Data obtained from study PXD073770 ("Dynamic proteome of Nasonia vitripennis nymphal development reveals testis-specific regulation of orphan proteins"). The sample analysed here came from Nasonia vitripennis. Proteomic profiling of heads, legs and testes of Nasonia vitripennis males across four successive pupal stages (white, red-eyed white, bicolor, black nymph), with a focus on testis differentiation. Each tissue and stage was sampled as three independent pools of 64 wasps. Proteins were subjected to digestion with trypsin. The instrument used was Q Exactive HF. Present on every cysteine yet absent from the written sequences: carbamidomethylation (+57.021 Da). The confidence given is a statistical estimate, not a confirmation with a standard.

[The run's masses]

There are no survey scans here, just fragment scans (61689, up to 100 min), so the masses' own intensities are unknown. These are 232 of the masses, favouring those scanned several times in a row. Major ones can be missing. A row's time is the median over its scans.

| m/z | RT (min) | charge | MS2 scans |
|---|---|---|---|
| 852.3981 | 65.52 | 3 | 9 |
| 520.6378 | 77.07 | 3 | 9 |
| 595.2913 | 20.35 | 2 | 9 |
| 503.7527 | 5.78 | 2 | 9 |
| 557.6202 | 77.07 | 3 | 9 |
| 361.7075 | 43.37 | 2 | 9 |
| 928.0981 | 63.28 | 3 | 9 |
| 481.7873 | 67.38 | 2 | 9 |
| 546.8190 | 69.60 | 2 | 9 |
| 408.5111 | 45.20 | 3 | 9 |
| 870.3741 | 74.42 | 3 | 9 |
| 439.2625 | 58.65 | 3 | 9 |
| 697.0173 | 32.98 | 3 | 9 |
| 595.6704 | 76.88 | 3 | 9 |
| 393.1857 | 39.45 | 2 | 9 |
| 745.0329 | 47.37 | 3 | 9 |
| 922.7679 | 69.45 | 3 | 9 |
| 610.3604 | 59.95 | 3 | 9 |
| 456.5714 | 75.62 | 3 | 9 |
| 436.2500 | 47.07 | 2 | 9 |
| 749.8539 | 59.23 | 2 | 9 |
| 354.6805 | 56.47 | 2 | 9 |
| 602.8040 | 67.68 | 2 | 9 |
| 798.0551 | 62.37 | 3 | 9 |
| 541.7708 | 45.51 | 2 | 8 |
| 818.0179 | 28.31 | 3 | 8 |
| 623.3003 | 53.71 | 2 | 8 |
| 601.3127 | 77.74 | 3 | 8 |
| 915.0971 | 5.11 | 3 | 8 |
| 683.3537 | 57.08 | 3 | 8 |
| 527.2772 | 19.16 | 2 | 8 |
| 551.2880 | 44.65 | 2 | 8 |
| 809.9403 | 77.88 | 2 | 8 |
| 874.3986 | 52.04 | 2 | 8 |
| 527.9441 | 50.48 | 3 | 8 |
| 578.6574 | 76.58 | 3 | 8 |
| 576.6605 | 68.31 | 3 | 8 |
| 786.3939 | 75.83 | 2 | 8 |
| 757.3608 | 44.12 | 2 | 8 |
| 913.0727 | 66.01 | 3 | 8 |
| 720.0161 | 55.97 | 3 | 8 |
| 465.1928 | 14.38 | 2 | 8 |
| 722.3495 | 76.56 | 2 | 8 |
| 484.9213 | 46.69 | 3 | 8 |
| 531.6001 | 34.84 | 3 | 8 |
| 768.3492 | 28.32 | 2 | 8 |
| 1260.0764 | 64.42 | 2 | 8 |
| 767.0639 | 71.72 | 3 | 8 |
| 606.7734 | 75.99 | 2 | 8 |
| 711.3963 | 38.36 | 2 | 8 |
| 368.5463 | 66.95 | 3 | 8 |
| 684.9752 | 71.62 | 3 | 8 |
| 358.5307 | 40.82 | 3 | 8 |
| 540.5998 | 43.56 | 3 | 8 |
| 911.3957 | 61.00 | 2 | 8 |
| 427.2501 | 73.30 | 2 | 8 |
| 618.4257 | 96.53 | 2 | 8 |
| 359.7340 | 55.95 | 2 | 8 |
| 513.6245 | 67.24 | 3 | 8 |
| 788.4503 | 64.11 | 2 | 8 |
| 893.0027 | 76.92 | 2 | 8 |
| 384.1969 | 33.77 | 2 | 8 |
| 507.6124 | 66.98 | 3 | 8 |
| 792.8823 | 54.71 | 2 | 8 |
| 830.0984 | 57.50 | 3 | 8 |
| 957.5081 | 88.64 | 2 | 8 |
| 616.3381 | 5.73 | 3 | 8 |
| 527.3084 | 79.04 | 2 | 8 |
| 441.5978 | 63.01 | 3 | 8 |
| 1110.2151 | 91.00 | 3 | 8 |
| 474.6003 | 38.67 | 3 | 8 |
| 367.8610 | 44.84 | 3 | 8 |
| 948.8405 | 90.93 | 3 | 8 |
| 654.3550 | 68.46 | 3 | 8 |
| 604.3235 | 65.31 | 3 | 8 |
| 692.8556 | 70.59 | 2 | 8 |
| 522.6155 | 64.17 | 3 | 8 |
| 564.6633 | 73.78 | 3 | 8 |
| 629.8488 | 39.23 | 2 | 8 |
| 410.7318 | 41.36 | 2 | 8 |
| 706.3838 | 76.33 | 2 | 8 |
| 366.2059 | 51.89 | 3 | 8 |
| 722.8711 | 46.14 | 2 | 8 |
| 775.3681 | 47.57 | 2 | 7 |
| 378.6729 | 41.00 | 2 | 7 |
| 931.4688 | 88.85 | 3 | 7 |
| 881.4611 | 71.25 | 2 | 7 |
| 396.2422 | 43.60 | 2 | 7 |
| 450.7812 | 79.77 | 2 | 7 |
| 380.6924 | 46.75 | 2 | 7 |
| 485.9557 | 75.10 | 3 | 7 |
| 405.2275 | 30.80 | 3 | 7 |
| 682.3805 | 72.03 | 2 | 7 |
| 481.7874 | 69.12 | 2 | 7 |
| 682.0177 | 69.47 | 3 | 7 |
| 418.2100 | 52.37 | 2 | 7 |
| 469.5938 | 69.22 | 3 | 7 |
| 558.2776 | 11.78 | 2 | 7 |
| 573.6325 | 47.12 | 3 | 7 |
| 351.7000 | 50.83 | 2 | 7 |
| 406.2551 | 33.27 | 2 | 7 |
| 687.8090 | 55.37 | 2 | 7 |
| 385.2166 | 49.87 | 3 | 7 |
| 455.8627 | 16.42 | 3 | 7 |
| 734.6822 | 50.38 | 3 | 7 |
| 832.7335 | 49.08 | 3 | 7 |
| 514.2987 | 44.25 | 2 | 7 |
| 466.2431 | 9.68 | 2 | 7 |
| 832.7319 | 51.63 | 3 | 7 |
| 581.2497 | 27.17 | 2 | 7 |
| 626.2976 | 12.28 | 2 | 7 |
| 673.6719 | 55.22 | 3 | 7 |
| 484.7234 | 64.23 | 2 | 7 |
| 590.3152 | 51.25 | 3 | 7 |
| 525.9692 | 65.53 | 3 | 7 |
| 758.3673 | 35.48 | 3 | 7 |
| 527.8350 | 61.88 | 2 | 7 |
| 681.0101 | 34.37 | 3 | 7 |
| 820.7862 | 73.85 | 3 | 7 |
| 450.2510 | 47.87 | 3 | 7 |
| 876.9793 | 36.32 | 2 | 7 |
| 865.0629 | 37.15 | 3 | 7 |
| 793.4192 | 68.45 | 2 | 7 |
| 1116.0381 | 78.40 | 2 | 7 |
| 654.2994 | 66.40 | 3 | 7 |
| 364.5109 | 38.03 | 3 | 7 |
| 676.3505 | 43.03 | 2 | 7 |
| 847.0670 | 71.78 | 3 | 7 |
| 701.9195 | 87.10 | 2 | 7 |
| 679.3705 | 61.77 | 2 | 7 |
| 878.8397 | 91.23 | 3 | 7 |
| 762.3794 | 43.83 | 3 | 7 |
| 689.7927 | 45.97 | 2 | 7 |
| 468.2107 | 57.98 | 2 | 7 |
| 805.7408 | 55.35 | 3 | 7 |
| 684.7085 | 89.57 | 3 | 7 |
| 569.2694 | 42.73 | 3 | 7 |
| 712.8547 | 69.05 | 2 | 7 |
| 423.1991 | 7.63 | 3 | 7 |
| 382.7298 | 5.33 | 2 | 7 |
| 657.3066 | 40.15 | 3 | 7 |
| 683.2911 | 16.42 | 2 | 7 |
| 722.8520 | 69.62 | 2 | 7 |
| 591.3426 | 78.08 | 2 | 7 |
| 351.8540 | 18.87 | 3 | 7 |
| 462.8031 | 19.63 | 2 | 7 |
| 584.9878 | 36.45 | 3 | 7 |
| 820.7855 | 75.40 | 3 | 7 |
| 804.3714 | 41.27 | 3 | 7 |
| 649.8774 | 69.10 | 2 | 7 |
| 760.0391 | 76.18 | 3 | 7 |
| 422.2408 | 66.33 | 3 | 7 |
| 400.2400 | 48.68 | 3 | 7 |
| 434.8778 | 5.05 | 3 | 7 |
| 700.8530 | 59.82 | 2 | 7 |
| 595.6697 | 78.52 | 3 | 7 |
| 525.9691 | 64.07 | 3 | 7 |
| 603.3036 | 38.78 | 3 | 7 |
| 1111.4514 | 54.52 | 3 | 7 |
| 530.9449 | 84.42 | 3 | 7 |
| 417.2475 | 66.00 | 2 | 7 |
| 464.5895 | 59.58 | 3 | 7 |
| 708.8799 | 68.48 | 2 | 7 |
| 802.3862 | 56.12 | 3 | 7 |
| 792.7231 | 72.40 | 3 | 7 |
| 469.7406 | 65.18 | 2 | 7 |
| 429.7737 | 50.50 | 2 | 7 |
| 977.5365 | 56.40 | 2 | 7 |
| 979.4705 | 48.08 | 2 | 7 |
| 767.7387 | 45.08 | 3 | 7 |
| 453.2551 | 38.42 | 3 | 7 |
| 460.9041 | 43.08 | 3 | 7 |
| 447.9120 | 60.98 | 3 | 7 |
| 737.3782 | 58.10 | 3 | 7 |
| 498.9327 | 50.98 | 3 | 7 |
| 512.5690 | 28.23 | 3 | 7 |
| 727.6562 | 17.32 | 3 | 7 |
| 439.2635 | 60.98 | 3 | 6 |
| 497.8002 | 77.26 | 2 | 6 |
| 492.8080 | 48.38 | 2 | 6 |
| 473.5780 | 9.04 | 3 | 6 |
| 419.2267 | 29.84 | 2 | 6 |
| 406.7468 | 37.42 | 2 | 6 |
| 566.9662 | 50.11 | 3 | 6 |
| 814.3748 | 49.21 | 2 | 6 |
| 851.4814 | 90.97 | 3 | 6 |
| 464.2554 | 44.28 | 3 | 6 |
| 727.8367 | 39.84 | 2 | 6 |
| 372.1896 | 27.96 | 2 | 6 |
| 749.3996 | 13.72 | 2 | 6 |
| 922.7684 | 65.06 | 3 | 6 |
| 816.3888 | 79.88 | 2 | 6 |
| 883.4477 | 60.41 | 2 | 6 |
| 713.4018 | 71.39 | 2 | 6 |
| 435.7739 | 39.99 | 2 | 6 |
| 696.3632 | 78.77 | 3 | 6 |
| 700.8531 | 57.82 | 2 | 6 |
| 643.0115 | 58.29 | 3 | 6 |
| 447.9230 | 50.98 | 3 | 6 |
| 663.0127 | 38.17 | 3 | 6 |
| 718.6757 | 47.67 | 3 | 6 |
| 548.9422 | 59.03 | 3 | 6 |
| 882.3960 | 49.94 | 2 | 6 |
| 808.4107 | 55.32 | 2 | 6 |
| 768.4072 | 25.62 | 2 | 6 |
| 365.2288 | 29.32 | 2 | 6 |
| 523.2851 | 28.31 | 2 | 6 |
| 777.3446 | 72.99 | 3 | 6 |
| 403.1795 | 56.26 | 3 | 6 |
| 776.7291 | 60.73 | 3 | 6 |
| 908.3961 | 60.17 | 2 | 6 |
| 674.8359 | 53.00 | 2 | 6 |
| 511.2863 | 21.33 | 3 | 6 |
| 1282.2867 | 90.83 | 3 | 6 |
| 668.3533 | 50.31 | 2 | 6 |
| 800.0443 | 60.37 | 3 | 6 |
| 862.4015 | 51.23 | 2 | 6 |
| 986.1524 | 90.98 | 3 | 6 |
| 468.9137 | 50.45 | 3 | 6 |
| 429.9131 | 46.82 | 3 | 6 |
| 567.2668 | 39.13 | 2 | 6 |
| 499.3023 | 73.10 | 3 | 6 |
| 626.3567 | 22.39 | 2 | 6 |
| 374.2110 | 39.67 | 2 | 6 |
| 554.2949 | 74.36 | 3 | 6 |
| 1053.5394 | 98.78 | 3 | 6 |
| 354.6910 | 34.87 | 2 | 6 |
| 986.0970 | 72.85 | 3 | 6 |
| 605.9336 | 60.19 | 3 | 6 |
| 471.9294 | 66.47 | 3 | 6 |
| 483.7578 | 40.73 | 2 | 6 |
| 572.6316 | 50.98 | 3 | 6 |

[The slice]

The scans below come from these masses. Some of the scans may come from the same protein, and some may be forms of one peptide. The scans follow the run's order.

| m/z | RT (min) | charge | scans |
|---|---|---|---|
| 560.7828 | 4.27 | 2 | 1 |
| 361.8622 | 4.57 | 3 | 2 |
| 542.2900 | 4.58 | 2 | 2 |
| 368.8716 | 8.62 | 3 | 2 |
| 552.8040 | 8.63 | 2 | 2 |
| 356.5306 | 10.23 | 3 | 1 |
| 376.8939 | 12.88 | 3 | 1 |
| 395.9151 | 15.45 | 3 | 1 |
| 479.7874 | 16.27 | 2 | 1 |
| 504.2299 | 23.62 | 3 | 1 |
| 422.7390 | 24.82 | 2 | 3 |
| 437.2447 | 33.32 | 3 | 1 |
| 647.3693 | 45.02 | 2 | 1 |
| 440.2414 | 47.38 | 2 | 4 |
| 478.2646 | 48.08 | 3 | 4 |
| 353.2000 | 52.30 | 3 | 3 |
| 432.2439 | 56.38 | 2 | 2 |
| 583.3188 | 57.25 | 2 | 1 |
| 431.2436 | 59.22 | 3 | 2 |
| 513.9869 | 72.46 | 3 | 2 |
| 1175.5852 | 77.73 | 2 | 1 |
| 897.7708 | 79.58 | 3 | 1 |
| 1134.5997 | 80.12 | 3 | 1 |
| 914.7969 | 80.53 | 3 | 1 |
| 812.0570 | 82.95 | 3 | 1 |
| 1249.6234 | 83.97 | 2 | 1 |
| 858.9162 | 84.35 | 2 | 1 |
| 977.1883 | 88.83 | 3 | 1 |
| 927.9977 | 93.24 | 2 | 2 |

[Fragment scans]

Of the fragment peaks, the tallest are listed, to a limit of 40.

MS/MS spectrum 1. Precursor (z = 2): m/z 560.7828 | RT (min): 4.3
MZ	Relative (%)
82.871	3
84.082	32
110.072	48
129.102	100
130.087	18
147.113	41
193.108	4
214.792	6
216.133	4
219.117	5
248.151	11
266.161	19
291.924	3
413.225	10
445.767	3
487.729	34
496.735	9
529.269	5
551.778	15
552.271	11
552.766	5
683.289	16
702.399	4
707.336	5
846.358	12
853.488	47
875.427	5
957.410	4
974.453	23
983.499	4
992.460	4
Fragment assignments: -
Possible identities: not identified

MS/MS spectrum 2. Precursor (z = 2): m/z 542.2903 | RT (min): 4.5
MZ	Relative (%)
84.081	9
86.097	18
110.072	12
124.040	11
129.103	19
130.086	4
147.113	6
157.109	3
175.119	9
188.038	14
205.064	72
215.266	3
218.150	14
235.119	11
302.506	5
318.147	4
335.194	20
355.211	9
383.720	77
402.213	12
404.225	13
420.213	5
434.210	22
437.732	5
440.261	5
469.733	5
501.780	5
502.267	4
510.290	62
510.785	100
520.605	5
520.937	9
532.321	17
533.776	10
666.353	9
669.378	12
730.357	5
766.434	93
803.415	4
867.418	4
Fragment assignments:
84.081 imm(K-NH3)
86.097 imm(L/I)
110.072 imm(H)
157.109 y1-H2O
175.119 y1
205.064 b2
235.119 int. PH
318.147 b3
335.194 y5(2+)
383.720 y6(2+)
404.225 y3
440.261 y7(2+)
510.290 precursor-CH4SO(2+)
532.321 y4
533.776 precursor-NH3(2+)
669.378 y5
766.434 y6
Possible identities:
1. GM[+15.9949]IPHKTQR 99%
Source protein: Large ribosomal subunit protein uL13 (100118263, A0A7M7LRT6)

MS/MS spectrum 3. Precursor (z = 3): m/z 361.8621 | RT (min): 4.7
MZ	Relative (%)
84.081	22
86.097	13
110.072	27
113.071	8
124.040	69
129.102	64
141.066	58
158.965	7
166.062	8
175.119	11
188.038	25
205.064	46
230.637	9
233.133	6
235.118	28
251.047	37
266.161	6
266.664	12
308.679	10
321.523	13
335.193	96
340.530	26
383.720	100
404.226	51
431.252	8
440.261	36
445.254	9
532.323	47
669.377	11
The same neutral mass as scan 2, in a different charge state and at about the same time. Recurring here: that scan's b2, y1, y3, y4, y5, y5(2+), y6(2+) and y7(2+).
Fragment assignments:
84.081 imm(K-NH3)
86.097 imm(L/I)
110.072 imm(H)
141.066 b2-CH4SO
175.119 y1
205.064 b2
235.118 int. PH
266.161 int. HK
266.664 y4(2+)
335.193 y5(2+)
340.530 precursor-CH4SO(3+)
383.720 y6(2+)
404.226 y3
431.252 y7-H2O(2+)
440.261 y7(2+)
532.323 y4
669.377 y5
Possible identities:
1. GM[+15.9949]IPHKTQR 99%
Source protein: Large ribosomal subunit protein uL13 (100118263, A0A7M7LRT6)

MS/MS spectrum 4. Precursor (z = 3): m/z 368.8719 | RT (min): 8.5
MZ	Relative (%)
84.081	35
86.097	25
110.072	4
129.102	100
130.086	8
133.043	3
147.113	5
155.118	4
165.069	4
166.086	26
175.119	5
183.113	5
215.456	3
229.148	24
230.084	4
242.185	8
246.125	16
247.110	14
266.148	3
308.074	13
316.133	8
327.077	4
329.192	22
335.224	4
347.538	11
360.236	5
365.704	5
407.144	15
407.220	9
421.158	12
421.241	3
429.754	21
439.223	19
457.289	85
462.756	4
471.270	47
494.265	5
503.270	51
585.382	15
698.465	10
Fragment assignments:
84.081 imm(K-NH3)
86.097 imm(L/I)
129.102 y1-H2O
130.086 y1-NH3
133.043 imm(C(cam))
147.113 y1
183.113 b2-CH4SO
229.148 y4(2+)
242.185 int. LK
247.110 b2
308.074 int. M[+15.9949]C
347.538 precursor-CH4SO(3+)
360.236 y3
407.144 b3
421.158 int. M[+15.9949]CL
421.241 y7-NH3(2+)
429.754 y7(2+)
457.289 y4
471.270 y8-CH4SO(2+)
503.270 y8(2+)
585.382 y5
698.465 y6
Possible identities:
1. VM[+15.9949]CLKPGRK 99%
Source protein: Large ribosomal subunit protein uL13 (100118263, A0A7M7LRT6)

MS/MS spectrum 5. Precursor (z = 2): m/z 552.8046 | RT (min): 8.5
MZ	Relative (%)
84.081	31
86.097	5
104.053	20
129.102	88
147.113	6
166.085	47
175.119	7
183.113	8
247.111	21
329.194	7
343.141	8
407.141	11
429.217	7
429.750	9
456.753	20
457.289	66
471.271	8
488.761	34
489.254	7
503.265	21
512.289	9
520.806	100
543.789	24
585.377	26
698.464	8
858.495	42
The same neutral mass as scan 4, in a different charge state and at about the same time. The peaks in common include that scan's b2, b3, y1, y4, y5, y6, y7(2+) and y8(2+).
Fragment assignments:
84.081 imm(K-NH3)
86.097 imm(L/I)
104.053 imm(M)
129.102 y1-H2O
147.113 y1
183.113 b2-CH4SO
247.111 b2
343.141 b3-CH4SO
407.141 b3
429.750 y7(2+)
457.289 y4
471.271 y8-CH4SO(2+)
503.265 y8(2+)
520.806 precursor-CH4SO(2+)
543.789 precursor-H2O(2+)
585.377 y5
698.464 y6
858.495 y7
Possible identities:
1. VM[+15.9949]CLKPGRK 99%
Source protein: Large ribosomal subunit protein uL13 (100118263, A0A7M7LRT6)

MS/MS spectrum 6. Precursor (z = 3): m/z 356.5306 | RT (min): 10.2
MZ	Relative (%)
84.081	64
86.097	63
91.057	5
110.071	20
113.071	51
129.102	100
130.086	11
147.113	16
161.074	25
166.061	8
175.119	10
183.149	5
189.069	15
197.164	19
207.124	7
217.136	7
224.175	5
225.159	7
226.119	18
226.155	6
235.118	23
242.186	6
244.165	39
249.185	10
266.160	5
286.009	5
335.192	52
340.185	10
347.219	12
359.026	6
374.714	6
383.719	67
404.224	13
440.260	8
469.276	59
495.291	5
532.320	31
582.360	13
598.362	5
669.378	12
Compared with scan 3, the neutral mass is about 15.99 Da lighter. The peaks in common include scan 3's y1, y3, y4, y5, y5(2+), y6(2+) and y7(2+). Shifted by that mass: that scan's b2 to 189.069.
Fragment assignments:
84.081 imm(K-NH3)
86.097 imm(L/I)
110.071 imm(H)
161.074 a2
175.119 y1
189.069 b2
335.192 y5(2+)
374.714 y6-H2O(2+)
383.719 y6(2+)
404.224 y3
440.260 y7(2+)
532.320 y4
669.378 y5
Possible identities:
1. GMIPHKTQR 99%
Source protein: Large ribosomal subunit protein uL13 (100118263, A0A7M7LRT6)

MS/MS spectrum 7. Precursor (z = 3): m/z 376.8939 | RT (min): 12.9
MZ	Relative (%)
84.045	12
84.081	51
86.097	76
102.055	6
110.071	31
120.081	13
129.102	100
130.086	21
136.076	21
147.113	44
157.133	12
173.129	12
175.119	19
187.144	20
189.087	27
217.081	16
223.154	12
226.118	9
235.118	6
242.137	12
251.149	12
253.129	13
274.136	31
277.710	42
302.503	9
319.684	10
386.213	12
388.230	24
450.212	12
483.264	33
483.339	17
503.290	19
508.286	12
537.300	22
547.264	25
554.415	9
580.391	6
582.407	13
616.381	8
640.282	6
Fragment assignments:
84.081 imm(K-NH3)
175.119 y1
242.137 y5-CH4SO(2+)
274.136 y5(2+)
386.213 y4-CH4SO
450.212 y4
483.264 y5-CH4SO
483.339 b4
547.264 y5
554.415 a5
582.407 b5
Possible identities:
1. KRVVVPGAM[+15.9949]R 90%
Source protein: Large ribosomal subunit protein uL13 (100118263, A0A7M7LRT6)

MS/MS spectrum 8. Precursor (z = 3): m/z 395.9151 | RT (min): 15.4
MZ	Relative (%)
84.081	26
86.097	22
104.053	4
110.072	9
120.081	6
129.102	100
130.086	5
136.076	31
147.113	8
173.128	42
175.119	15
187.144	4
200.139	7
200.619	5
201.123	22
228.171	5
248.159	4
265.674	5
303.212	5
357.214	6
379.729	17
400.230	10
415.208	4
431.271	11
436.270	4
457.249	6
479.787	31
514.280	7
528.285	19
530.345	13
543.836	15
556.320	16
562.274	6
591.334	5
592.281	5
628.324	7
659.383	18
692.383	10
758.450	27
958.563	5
Fragment assignments:
84.081 imm(K-NH3)
86.097 imm(L/I)
175.119 y1
228.171 b2
265.674 y4(2+)
303.212 y2
379.729 y6(2+)
431.271 y3
436.270 y7(2+)
479.787 y8(2+)
530.345 y4
543.836 y9(2+)
659.383 y5
758.450 y6
958.563 y8
Possible identities:
1. VKSIVEVQKR 99%
Source protein: Large ribosomal subunit protein uL13 (100118263, A0A7M7LRT6)

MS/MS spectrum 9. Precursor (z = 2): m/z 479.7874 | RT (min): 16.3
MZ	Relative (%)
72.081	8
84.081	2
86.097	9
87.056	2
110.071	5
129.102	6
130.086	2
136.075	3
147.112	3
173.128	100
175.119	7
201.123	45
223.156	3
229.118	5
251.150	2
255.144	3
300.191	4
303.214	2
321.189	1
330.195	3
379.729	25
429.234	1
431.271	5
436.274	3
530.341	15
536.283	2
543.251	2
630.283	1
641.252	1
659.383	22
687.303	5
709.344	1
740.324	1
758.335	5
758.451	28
Compared with scan 8, the neutral mass is about 227.16 Da lighter. The peaks in common include that scan's y1, y2, y3, y4, y5, y6, y6(2+) and y7(2+).
Fragment assignments:
72.081 imm(V)
84.081 imm(K-NH3)
86.097 imm(L/I)
173.128 a2
175.119 y1
201.123 b2
229.118 int. VE
300.191 b3
303.214 y2
321.189 y5-H2O(2+)
330.195 y5(2+)
379.729 y6(2+)
429.234 b4
431.271 y3
436.274 y7(2+)
530.341 y4
659.383 y5
758.451 y6
Possible identities:
1. SIVEVQKR 99%
Source protein: Large ribosomal subunit protein uL13 (100118263, A0A7M7LRT6)

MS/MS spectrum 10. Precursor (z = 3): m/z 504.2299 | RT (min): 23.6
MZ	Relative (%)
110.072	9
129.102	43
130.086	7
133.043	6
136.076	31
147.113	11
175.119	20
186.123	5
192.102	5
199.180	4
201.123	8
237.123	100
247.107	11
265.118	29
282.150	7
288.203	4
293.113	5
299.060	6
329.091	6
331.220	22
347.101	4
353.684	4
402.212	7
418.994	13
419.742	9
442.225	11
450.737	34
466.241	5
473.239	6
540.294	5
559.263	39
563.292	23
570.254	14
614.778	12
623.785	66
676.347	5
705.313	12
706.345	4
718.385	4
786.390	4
Fragment assignments:
133.043 imm(C(cam))
136.076 imm(Y)
175.119 y1
237.123 a2
247.107 b2-H2O
265.118 b2
293.113 int. YE
329.091 int. EGC-H2O
331.220 y2
347.101 int. EGC
353.684 y5(2+)
402.212 y6(2+)
442.225 y7-NH3(2+)
450.737 y7(2+)
559.263 y9(2+)
570.254 int. PPPYD
614.778 y10-H2O(2+)
623.785 y10(2+)
705.313 y11(2+)
786.390 y6-NH3
Possible identities:
1. TYEGCPPPYDRR 99%
Source protein: Large ribosomal subunit protein uL13 (100118263, A0A7M7LRT6)

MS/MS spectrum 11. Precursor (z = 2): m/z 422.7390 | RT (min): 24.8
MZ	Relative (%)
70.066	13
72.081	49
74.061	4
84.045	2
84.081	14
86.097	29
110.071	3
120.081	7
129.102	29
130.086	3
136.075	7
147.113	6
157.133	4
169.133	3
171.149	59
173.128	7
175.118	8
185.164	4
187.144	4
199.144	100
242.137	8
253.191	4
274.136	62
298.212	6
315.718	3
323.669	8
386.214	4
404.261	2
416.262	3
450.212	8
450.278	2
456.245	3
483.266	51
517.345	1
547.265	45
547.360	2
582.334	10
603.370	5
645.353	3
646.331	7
Relative to scan 7, this peptide measures about 284.20 Da lighter. Shared peaks include that scan's y1, y4, y5 and y5(2+). Moved by the same mass: scan 7's b4 to 199.144 (b2 here), b5 to 298.212 (b3 here).
Fragment assignments:
70.066 imm(P)
72.081 imm(V)
171.149 a2
175.118 y1
199.144 b2
242.137 y5-CH4SO(2+)
274.136 y5(2+)
298.212 b3
323.669 y6(2+)
386.214 y4-CH4SO
450.212 y4
483.266 y5-CH4SO
547.265 y5
582.334 y6-CH4SO
646.331 y6
Possible identities:
1. VVVPGAM[+15.9949]R 98%
Source protein: Large ribosomal subunit protein uL13 (100118263, A0A7M7LRT6)

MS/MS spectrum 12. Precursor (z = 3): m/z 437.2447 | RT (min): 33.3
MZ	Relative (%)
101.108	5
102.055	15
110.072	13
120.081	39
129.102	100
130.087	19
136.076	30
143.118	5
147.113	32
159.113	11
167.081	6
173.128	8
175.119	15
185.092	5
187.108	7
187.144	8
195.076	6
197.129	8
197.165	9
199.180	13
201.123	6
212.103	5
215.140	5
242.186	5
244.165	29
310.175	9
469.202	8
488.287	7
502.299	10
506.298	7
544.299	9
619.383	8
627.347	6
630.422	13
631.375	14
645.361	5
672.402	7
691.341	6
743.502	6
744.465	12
Fragment assignments:
101.108 a1
129.102 y1-H2O
130.087 y1-NH3
136.076 imm(Y)
147.113 y1
242.186 b2
244.165 y2
488.287 b4-H2O
506.298 b4
544.299 y5
619.383 b5
627.347 y6-CH4SO
691.341 y6
Possible identities:
1. KLYTLM[+15.9949]SNVPK 99%
Source protein: Bee-milk protein (100116091, A0A7M6UFA6)

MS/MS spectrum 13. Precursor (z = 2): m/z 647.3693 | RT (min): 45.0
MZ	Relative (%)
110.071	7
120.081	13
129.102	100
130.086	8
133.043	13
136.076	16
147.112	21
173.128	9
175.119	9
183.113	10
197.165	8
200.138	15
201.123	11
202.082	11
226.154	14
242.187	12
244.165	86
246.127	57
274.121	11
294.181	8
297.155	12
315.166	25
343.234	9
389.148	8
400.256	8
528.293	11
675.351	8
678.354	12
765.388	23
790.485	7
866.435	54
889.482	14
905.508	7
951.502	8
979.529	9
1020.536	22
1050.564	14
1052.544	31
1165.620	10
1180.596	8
Against scan 12, the neutral mass is about 15.99 Da lighter. Shared peaks include scan 12's b2, y1 and y2. Moved by the same mass: that scan's y6 to 675.351.
Fragment assignments:
129.102 y1-H2O
130.086 y1-NH3
136.076 imm(Y)
147.112 y1
226.154 y2-H2O
242.187 b2
244.165 y2
343.234 y3
675.351 y6
889.482 y8
951.502 b8
1050.564 b9
1052.544 y9
1165.620 y10
Possible identities:
1. KLYTLMSNVPK 90%
Source protein: Bee-milk protein (100116091, A0A7M6UFA6)
Probably co-isolated: ISNITSGFNNVK [z=2] - b2 201.123, b3 315.166, y6 678.354, y7 765.388, y8 866.435, y11 1180.596

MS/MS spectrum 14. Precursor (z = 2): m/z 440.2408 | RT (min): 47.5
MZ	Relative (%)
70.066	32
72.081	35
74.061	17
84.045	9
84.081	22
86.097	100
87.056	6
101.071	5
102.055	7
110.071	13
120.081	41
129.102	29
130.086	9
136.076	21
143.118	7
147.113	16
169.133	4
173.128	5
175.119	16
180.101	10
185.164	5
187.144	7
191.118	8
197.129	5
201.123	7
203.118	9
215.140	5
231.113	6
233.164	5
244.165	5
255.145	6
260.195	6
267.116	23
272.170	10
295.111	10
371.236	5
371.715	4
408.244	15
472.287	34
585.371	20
Fragment assignments:
70.066 imm(P)
72.081 imm(V)
74.061 imm(T)
86.097 imm(L/I)
120.081 imm(F)
169.133 int. VP-CO
173.128 int. TV-CO
175.119 y1
187.144 int. IT-CO
197.129 int. VP
201.123 int. TV
215.140 int. IT
231.113 b2-CH4SO
255.145 y2-NH3
267.116 a2
272.170 y2
295.111 b2
371.236 y3
408.244 precursor-CH4SO(2+)
472.287 y4
585.371 y5
Possible identities:
1. M[+15.9949]FITVPR 99%
Source protein: Bee-milk protein (100116091, A0A7M6UFA6)

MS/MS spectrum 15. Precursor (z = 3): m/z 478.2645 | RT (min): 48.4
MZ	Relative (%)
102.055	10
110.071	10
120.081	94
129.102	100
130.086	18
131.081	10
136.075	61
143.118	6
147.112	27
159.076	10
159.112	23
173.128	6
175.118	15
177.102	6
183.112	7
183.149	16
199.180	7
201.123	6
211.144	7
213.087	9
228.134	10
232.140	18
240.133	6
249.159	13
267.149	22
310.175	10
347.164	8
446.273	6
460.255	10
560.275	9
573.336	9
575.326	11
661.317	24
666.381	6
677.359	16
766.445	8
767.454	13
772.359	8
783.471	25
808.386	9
Fragment assignments:
102.055 imm(E)
120.081 imm(F)
131.081 a2
159.076 b2
175.118 y1
232.140 y2
347.164 y3
460.255 y4
573.336 y5
666.381 y12(2+)
766.445 y7-NH3
783.471 y7
Possible identities:
1. TGFSEKPILIDGR 99%
Source protein: Large ribosomal subunit protein uL13 (100118263, A0A7M7LRT6)

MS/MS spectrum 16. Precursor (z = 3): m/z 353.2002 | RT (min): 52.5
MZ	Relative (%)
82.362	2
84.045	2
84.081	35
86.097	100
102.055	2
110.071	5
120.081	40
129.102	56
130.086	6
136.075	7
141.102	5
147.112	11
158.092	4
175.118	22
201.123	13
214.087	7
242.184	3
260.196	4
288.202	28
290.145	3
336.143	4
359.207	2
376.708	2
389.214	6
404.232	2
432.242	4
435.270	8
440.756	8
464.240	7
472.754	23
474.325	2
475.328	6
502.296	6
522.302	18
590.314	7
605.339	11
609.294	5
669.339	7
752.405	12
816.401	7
Fragment assignments:
84.081 imm(K-NH3)
86.097 imm(L/I)
120.081 imm(F)
158.092 y1-NH3
175.118 y1
242.184 b2
288.202 y2
435.270 y3
440.756 y7-CH4SO(2+)
464.240 y7-NH3(2+)
472.754 y7(2+)
522.302 y4
605.339 y5-CH4SO
669.339 y5
752.405 y6-CH4SO
816.401 y6
Possible identities:
1. LKFM[+15.9949]SFLR 99%
Source protein: Large ribosomal subunit protein uL13 (100118263, A0A7M7LRT6)

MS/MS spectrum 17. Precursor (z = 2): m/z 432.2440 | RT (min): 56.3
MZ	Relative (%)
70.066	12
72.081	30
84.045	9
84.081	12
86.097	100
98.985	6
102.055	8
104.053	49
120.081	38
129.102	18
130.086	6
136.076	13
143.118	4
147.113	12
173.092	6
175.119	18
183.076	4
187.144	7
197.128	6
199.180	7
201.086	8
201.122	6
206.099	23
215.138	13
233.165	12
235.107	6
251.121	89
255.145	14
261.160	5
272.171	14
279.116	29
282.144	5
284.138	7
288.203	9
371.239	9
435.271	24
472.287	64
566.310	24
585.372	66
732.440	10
Relative to scan 14, the neutral mass is about 15.99 Da lighter. Shared peaks include that scan's y1, y2, y3, y4 and y5. Shifted by that mass: that scan's b2 to 279.116.
Fragment assignments:
70.066 imm(P)
72.081 imm(V)
86.097 imm(L/I)
104.053 imm(M)
120.081 imm(F)
175.119 y1
187.144 int. IT-CO
197.128 int. VP
201.122 int. TV
215.138 int. IT
233.165 int. FI-CO
251.121 a2
255.145 y2-NH3
261.160 int. FI
272.171 y2
279.116 b2
371.239 y3
472.287 y4
585.372 y5
732.440 y6
Possible identities:
1. MFITVPR 99%
Source protein: Bee-milk protein (100116091, A0A7M6UFA6)

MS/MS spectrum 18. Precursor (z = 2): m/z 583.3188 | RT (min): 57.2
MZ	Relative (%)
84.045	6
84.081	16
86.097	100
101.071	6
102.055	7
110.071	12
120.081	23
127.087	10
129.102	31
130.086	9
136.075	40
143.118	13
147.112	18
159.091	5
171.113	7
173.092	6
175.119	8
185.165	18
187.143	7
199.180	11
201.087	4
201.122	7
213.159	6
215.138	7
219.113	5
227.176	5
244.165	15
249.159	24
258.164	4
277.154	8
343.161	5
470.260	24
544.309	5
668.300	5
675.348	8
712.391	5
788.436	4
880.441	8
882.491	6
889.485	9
Compared with scan 13, this peptide measures about 128.10 Da lighter. Recurring here: that scan's y1, y2, y6 and y8.
Fragment assignments:
84.081 imm(K-NH3)
86.097 imm(L/I)
129.102 y1-H2O
130.086 y1-NH3
136.075 imm(Y)
147.112 y1
187.143 int. TL-CO
215.138 int. TL
244.165 y2
249.159 a2
277.154 b2
544.309 y5
675.348 y6
788.436 y7
889.485 y8
Possible identities:
1. LYTLMSNVPK 99%
Source protein: Bee-milk protein (100116091, A0A7M6UFA6)

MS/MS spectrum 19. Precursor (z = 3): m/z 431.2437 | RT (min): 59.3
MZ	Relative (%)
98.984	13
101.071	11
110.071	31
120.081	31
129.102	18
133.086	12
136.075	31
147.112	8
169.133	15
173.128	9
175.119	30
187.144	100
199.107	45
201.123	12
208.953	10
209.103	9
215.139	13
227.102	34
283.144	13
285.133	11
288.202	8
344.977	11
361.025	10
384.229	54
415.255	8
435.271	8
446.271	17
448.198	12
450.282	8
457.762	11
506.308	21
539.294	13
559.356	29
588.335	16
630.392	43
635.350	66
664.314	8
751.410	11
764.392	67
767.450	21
Fragment assignments:
110.071 imm(H)
120.081 imm(F)
136.075 imm(Y)
173.128 int. LS-CO
175.119 y1
187.144 a2
201.123 int. LS
209.103 int. HA
215.139 b2
285.133 int. FH
288.202 y2
384.229 y7(2+)
446.271 y4
448.198 int. YFH
457.762 y8(2+)
539.294 y9(2+)
559.356 y5
630.392 y6
767.450 y7
Possible identities:
1. TLYFHALSAIR 99%
Source protein: Bee-milk protein (100116091, A0A7M6UFA6)

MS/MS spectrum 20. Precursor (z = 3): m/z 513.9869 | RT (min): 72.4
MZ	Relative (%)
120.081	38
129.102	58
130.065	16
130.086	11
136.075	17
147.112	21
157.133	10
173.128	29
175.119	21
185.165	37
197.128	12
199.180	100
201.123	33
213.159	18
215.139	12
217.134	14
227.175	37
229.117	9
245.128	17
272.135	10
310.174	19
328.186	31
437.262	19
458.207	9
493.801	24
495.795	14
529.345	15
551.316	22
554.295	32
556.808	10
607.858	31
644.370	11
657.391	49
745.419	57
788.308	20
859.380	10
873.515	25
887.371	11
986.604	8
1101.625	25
Fragment assignments:
175.119 y1
185.165 int. IV-CO
199.180 a2
201.123 int. ID-CO
213.159 int. IV
227.175 b2
229.117 int. ID
328.186 int. VID
437.262 y7(2+)
493.801 y8(2+)
529.345 y4
551.316 y9(2+)
607.858 y10(2+)
644.370 y5
657.391 y11(2+)
745.419 y6
873.515 y7
986.604 y8
1101.625 y9
Possible identities:
1. LIVIDLKTDQIIR 99%
Source protein: Bee-milk protein (100116091, A0A7M6UFA6)

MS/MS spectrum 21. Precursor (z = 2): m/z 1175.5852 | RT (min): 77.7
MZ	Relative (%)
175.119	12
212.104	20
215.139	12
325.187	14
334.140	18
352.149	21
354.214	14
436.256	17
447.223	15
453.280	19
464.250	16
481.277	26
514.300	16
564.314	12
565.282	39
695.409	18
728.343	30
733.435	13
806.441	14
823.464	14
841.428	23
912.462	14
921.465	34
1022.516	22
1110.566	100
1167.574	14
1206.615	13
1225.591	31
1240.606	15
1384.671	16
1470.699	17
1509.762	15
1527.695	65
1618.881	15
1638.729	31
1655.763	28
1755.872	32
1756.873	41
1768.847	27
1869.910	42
Fragment assignments:
212.104 int. PN
215.139 int. IT
325.187 int. PNI
334.140 int. YST-H2O
352.149 int. YST
453.280 a5
464.250 b5-NH3
481.277 b5
564.314 b6-H2O
565.282 y5
695.409 b7
728.343 y6
806.441 b8-NH3
823.464 b8
841.428 y7
912.462 y8
1110.566 y10
1225.591 y11
1240.606 b12
1470.699 y13
1509.762 b15
1527.695 y14
1638.729 y15-NH3
1655.763 y15
1768.847 y16
1869.910 y17
Possible identities:
1. VGPNITLQGNMDPTALYSTTEK 99%
Source protein: Uroporphyrinogen decarboxylase (A0A7M7J0D0)

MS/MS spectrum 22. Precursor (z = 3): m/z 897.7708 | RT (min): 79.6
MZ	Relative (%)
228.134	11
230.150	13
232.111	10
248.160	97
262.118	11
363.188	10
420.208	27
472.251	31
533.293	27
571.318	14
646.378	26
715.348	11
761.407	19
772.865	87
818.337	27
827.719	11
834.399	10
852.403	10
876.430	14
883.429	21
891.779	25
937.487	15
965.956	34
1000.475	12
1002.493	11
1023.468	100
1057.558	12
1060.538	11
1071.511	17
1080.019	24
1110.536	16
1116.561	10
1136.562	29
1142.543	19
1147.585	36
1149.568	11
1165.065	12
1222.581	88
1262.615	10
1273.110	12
Fragment assignments:
230.150 y2-H2O
248.160 y2
363.188 y3
420.208 y4
472.251 b4
533.293 y5
646.378 y6
715.348 b12(2+)
761.407 y7
772.865 b13(2+)
818.337 b7
876.430 y8
891.779 precursor-H2O(3+)
937.487 y17(2+)
965.956 b17(2+)
1023.468 b18(2+)
1071.511 b19-NH3(2+)
1080.019 b19(2+)
1110.536 y20(2+)
1136.562 b20(2+)
1147.585 y11
1165.065 b21(2+)
1222.581 b22(2+)
1262.615 y12
1273.110 b23(2+)
Possible identities:
1. TRVDACDRLWGVDTGIDDILGDTK 99%
Source protein: Bee-milk protein (100116091, A0A7M6UFA6)

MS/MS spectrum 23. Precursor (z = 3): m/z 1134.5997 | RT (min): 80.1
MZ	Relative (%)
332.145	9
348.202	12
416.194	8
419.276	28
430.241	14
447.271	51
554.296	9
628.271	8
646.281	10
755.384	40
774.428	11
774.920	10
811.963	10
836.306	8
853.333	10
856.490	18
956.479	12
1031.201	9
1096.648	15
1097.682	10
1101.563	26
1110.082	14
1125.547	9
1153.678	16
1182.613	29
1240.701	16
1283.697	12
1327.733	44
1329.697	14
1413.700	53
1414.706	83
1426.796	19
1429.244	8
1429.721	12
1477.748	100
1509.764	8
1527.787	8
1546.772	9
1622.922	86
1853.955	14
Fragment assignments:
348.202 int. PLH
419.276 a4
430.241 y4
447.271 b4
774.428 b14(2+)
856.490 y8
1101.563 b20-NH3(2+)
1110.082 b20(2+)
1182.613 y11
1329.697 y12
1429.244 y26(2+)
1477.748 y27(2+)
1853.955 y17
Possible identities:
1. VPLHPGSFNLITRDPENLAFPNDLAIEPASR with an M+1 precursor 60%
Source protein: Bee-milk protein (100116091, A0A7M6UFA6), if the peptide is right

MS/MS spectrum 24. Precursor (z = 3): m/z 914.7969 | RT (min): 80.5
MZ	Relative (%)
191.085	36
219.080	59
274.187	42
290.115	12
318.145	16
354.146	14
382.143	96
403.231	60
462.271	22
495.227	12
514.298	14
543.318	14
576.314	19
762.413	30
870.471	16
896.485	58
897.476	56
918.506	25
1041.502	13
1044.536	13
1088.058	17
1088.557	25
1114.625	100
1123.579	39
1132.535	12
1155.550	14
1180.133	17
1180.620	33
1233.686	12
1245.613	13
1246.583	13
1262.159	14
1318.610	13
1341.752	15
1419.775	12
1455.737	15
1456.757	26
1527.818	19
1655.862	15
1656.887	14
Fragment assignments:
191.085 a2
219.080 b2
318.145 b3-CH4SO
354.146 a3
382.143 b3
495.227 b4
576.314 y4
762.413 y6
918.506 y8
1044.536 y19(2+)
1088.058 y20(2+)
1088.557 y20(2+)+i
1114.625 y10
1123.579 y21(2+)
1341.752 y12
1527.818 y14
1655.862 y15
Possible identities:
1. M[+15.9949]AYIASGDFIQADNLPVGVSVWKDK with an M+2 precursor 99%
Source protein: Bee-milk protein (100116091, A0A7M6UFA6)

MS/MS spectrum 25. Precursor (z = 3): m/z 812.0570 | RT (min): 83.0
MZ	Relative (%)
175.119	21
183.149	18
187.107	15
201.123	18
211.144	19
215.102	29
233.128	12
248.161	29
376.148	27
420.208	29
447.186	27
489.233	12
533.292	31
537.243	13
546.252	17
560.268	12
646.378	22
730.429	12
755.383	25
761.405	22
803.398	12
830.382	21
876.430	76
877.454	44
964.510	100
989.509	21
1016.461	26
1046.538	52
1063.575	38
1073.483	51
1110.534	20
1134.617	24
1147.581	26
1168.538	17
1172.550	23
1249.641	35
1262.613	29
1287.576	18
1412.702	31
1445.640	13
Compared with scan 22, the neutral mass is about 257.14 Da lighter. Recurring here: that scan's y4, y5, y6, y7, y8, y11, y12 and y20(2+).
Fragment assignments:
187.107 a2
215.102 b2
248.161 y2
420.208 y4
533.292 y5
537.243 b9(2+)
646.378 y6
761.405 y7
830.382 b7
876.430 y8
989.509 y9
1016.461 b8
1046.538 y10
1073.483 b9
1110.534 y20(2+)
1147.581 y11
1172.550 b10
1262.613 y12
1287.576 b11
1445.640 b13
Possible identities:
1. VDACDRLWGVDTGIDDILGDTK 99%
Source protein: Bee-milk protein (100116091, A0A7M6UFA6)
Probably co-isolated: LPYDAVSFEVDLVR [z=2] - y1 175.119, b2 211.144, b4 489.233, b5 560.268, y8 964.510, y9 1063.575, y10 1134.617, y11 1249.641, y12 1412.702

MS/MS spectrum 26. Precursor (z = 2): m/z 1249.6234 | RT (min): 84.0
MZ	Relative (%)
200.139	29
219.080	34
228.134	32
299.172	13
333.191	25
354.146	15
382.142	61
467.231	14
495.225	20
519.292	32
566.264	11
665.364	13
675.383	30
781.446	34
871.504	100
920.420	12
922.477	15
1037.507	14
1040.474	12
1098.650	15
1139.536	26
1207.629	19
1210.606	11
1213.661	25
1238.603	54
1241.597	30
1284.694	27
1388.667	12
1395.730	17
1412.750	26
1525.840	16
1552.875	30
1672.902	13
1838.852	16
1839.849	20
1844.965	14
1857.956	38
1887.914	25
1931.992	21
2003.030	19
Fragment assignments:
200.139 int. NL-CO
219.080 b2
228.134 int. NL
333.191 y2
354.146 a3
382.142 b3
467.231 a4
495.225 b4
519.292 y4
566.264 b5
675.383 y6
871.504 y8
1213.661 y11
1284.694 y12
1395.730 y13-NH3
1412.750 y13
1525.840 y14
1672.902 y15
1844.965 y17
1931.992 y18
2003.030 y19
Possible identities:
1. M[+15.9949]AYIASGDFIQADNLPVGVSVWK with an M+1 precursor 99%
Source protein: Bee-milk protein (100116091, A0A7M6UFA6)

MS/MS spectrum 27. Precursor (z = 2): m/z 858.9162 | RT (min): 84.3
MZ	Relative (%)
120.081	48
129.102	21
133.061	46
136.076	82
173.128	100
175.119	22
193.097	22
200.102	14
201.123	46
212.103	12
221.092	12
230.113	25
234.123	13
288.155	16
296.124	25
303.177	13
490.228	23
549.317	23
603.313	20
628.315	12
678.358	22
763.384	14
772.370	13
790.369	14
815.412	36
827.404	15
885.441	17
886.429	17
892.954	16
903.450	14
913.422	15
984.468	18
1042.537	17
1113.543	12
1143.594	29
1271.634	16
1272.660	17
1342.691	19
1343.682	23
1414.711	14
Fragment assignments:
120.081 imm(F)
133.061 y1
136.076 imm(Y)
212.103 b2-H2O
230.113 b2
296.124 y2
490.228 int. PYTQ
603.313 int. PYTQI
790.369 b7
885.441 b8-H2O
886.429 b8-NH3
903.450 b8
1113.543 b10-NH3
Possible identities:
1. QTAPYTQIINSFGYN 90%
Source protein: Large ribosomal subunit protein uL13 (100118263, A0A7M7LRT6)

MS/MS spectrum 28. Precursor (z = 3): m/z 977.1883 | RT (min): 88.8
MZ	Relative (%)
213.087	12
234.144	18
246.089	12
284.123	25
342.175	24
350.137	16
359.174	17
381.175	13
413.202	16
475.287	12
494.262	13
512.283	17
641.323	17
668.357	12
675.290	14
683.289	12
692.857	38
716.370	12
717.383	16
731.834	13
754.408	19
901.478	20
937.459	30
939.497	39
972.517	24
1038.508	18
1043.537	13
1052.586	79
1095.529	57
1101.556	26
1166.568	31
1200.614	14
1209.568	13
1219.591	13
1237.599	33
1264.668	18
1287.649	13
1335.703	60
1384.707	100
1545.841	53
Fragment assignments:
213.087 int. PD
284.123 int. PDA
342.175 y3
381.175 int. PDAP
413.202 int. PSVE
494.262 int. PDAPI
512.283 y5
641.323 y6
668.357 b13(2+)
692.857 y13(2+)
754.408 y7
901.478 y8
939.497 b9
972.517 y9
1052.586 b10
1101.556 y10
1200.614 y11
1264.668 b12
1287.649 y12
1335.703 b13
1384.707 y13
1545.841 b15
Possible identities:
1. YIANLGHGILPDAPIPSVEAFIEGIHSV 99%
Source protein: Uroporphyrinogen decarboxylase (A0A7M7J0D0)
Probably co-isolated: NM[+15.9949]ITGTSQADCAVLIVAAGTGEFEAGISK [z=3] - y2 234.144, y5 475.287, y9 937.459, y10 1038.508, y11 1095.529, y12 1166.568, y13 1237.599

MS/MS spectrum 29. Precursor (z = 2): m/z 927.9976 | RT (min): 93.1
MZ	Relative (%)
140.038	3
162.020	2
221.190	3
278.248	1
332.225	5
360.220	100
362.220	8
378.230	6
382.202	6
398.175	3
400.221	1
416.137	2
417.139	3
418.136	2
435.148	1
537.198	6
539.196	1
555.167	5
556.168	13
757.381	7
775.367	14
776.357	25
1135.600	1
Fragment assignments: -
Possible identities: no reliable match

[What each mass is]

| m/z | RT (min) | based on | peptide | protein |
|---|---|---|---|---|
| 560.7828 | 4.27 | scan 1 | no label | - |
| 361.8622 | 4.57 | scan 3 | GM[+15.9949]IPHKTQR | Large ribosomal subunit protein uL13 (A0A7M7LRT6) |
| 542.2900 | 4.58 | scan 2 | GM[+15.9949]IPHKTQR | Large ribosomal subunit protein uL13 (A0A7M7LRT6) |
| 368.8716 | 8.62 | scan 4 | VM[+15.9949]CLKPGRK | Large ribosomal subunit protein uL13 (A0A7M7LRT6) |
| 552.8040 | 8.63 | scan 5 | VM[+15.9949]CLKPGRK | Large ribosomal subunit protein uL13 (A0A7M7LRT6) |
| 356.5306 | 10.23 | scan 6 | GMIPHKTQR | Large ribosomal subunit protein uL13 (A0A7M7LRT6) |
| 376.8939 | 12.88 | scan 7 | KRVVVPGAM[+15.9949]R | Large ribosomal subunit protein uL13 (A0A7M7LRT6) |
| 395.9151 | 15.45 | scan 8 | VKSIVEVQKR | Large ribosomal subunit protein uL13 (A0A7M7LRT6) |
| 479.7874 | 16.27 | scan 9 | SIVEVQKR | Large ribosomal subunit protein uL13 (A0A7M7LRT6) |
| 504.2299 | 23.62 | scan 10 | TYEGCPPPYDRR | Large ribosomal subunit protein uL13 (A0A7M7LRT6) |
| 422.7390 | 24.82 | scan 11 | VVVPGAM[+15.9949]R | Large ribosomal subunit protein uL13 (A0A7M7LRT6) |
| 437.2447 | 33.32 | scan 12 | KLYTLM[+15.9949]SNVPK | Bee-milk protein (A0A7M6UFA6) |
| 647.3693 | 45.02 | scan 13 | KLYTLMSNVPK | Bee-milk protein (A0A7M6UFA6) |
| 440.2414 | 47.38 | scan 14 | M[+15.9949]FITVPR | Bee-milk protein (A0A7M6UFA6) |
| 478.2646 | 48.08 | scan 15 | TGFSEKPILIDGR | Large ribosomal subunit protein uL13 (A0A7M7LRT6) |
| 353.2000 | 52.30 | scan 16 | LKFM[+15.9949]SFLR | Large ribosomal subunit protein uL13 (A0A7M7LRT6) |
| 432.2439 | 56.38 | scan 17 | MFITVPR | Bee-milk protein (A0A7M6UFA6) |
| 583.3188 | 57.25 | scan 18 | LYTLMSNVPK | Bee-milk protein (A0A7M6UFA6) |
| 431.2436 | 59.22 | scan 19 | TLYFHALSAIR | Bee-milk protein (A0A7M6UFA6) |
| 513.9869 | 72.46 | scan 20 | LIVIDLKTDQIIR | Bee-milk protein (A0A7M6UFA6) |
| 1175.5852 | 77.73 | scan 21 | VGPNITLQGNMDPTALYSTTEK | Uroporphyrinogen decarboxylase (A0A7M7J0D0) |
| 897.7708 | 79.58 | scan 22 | TRVDACDRLWGVDTGIDDILGDTK | Bee-milk protein (A0A7M6UFA6) |
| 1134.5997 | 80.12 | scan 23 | VPLHPGSFNLITRDPENLAFPNDLAIEPASR with an M+1 precursor (uncertain) | Bee-milk protein (A0A7M6UFA6), if the peptide is right |
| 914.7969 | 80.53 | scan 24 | M[+15.9949]AYIASGDFIQADNLPVGVSVWKDK with an M+2 precursor | Bee-milk protein (A0A7M6UFA6) |
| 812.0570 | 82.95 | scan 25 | VDACDRLWGVDTGIDDILGDTK | Bee-milk protein (A0A7M6UFA6) |
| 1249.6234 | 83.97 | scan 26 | M[+15.9949]AYIASGDFIQADNLPVGVSVWK with an M+1 precursor | Bee-milk protein (A0A7M6UFA6) |
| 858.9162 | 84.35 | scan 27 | QTAPYTQIINSFGYN | Large ribosomal subunit protein uL13 (A0A7M7LRT6) |
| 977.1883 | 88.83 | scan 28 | YIANLGHGILPDAPIPSVEAFIEGIHSV | Uroporphyrinogen decarboxylase (A0A7M7J0D0) |
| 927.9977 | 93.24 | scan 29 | no label | - |

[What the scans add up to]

- Scans 2, 3, 4, 5, 6, 7, 8, 9, 10, 11, 15, 16 and 27: 10 peptides of Large ribosomal subunit protein uL13 (100118263, A0A7M7LRT6). These scans cover residues 2-14, 54-61, 88-96, 106-136, 164-173 and 190-204 of its 204 residues.
- Scans 12, 13, 14, 17, 18, 19, 20, 22, 24, 25 and 26: 9 peptides of Bee-milk protein (100116091, A0A7M6UFA6). These scans cover residues 38-69, 118-141, 148-160, 257-267 and 362-372 of its 400 residues. Scan 23 may belong here too.
- Scans 21 and 28: 2 peptides of Uroporphyrinogen decarboxylase (A0A7M7J0D0). These scans cover residues 371-392 and 409-436 of its 436 residues.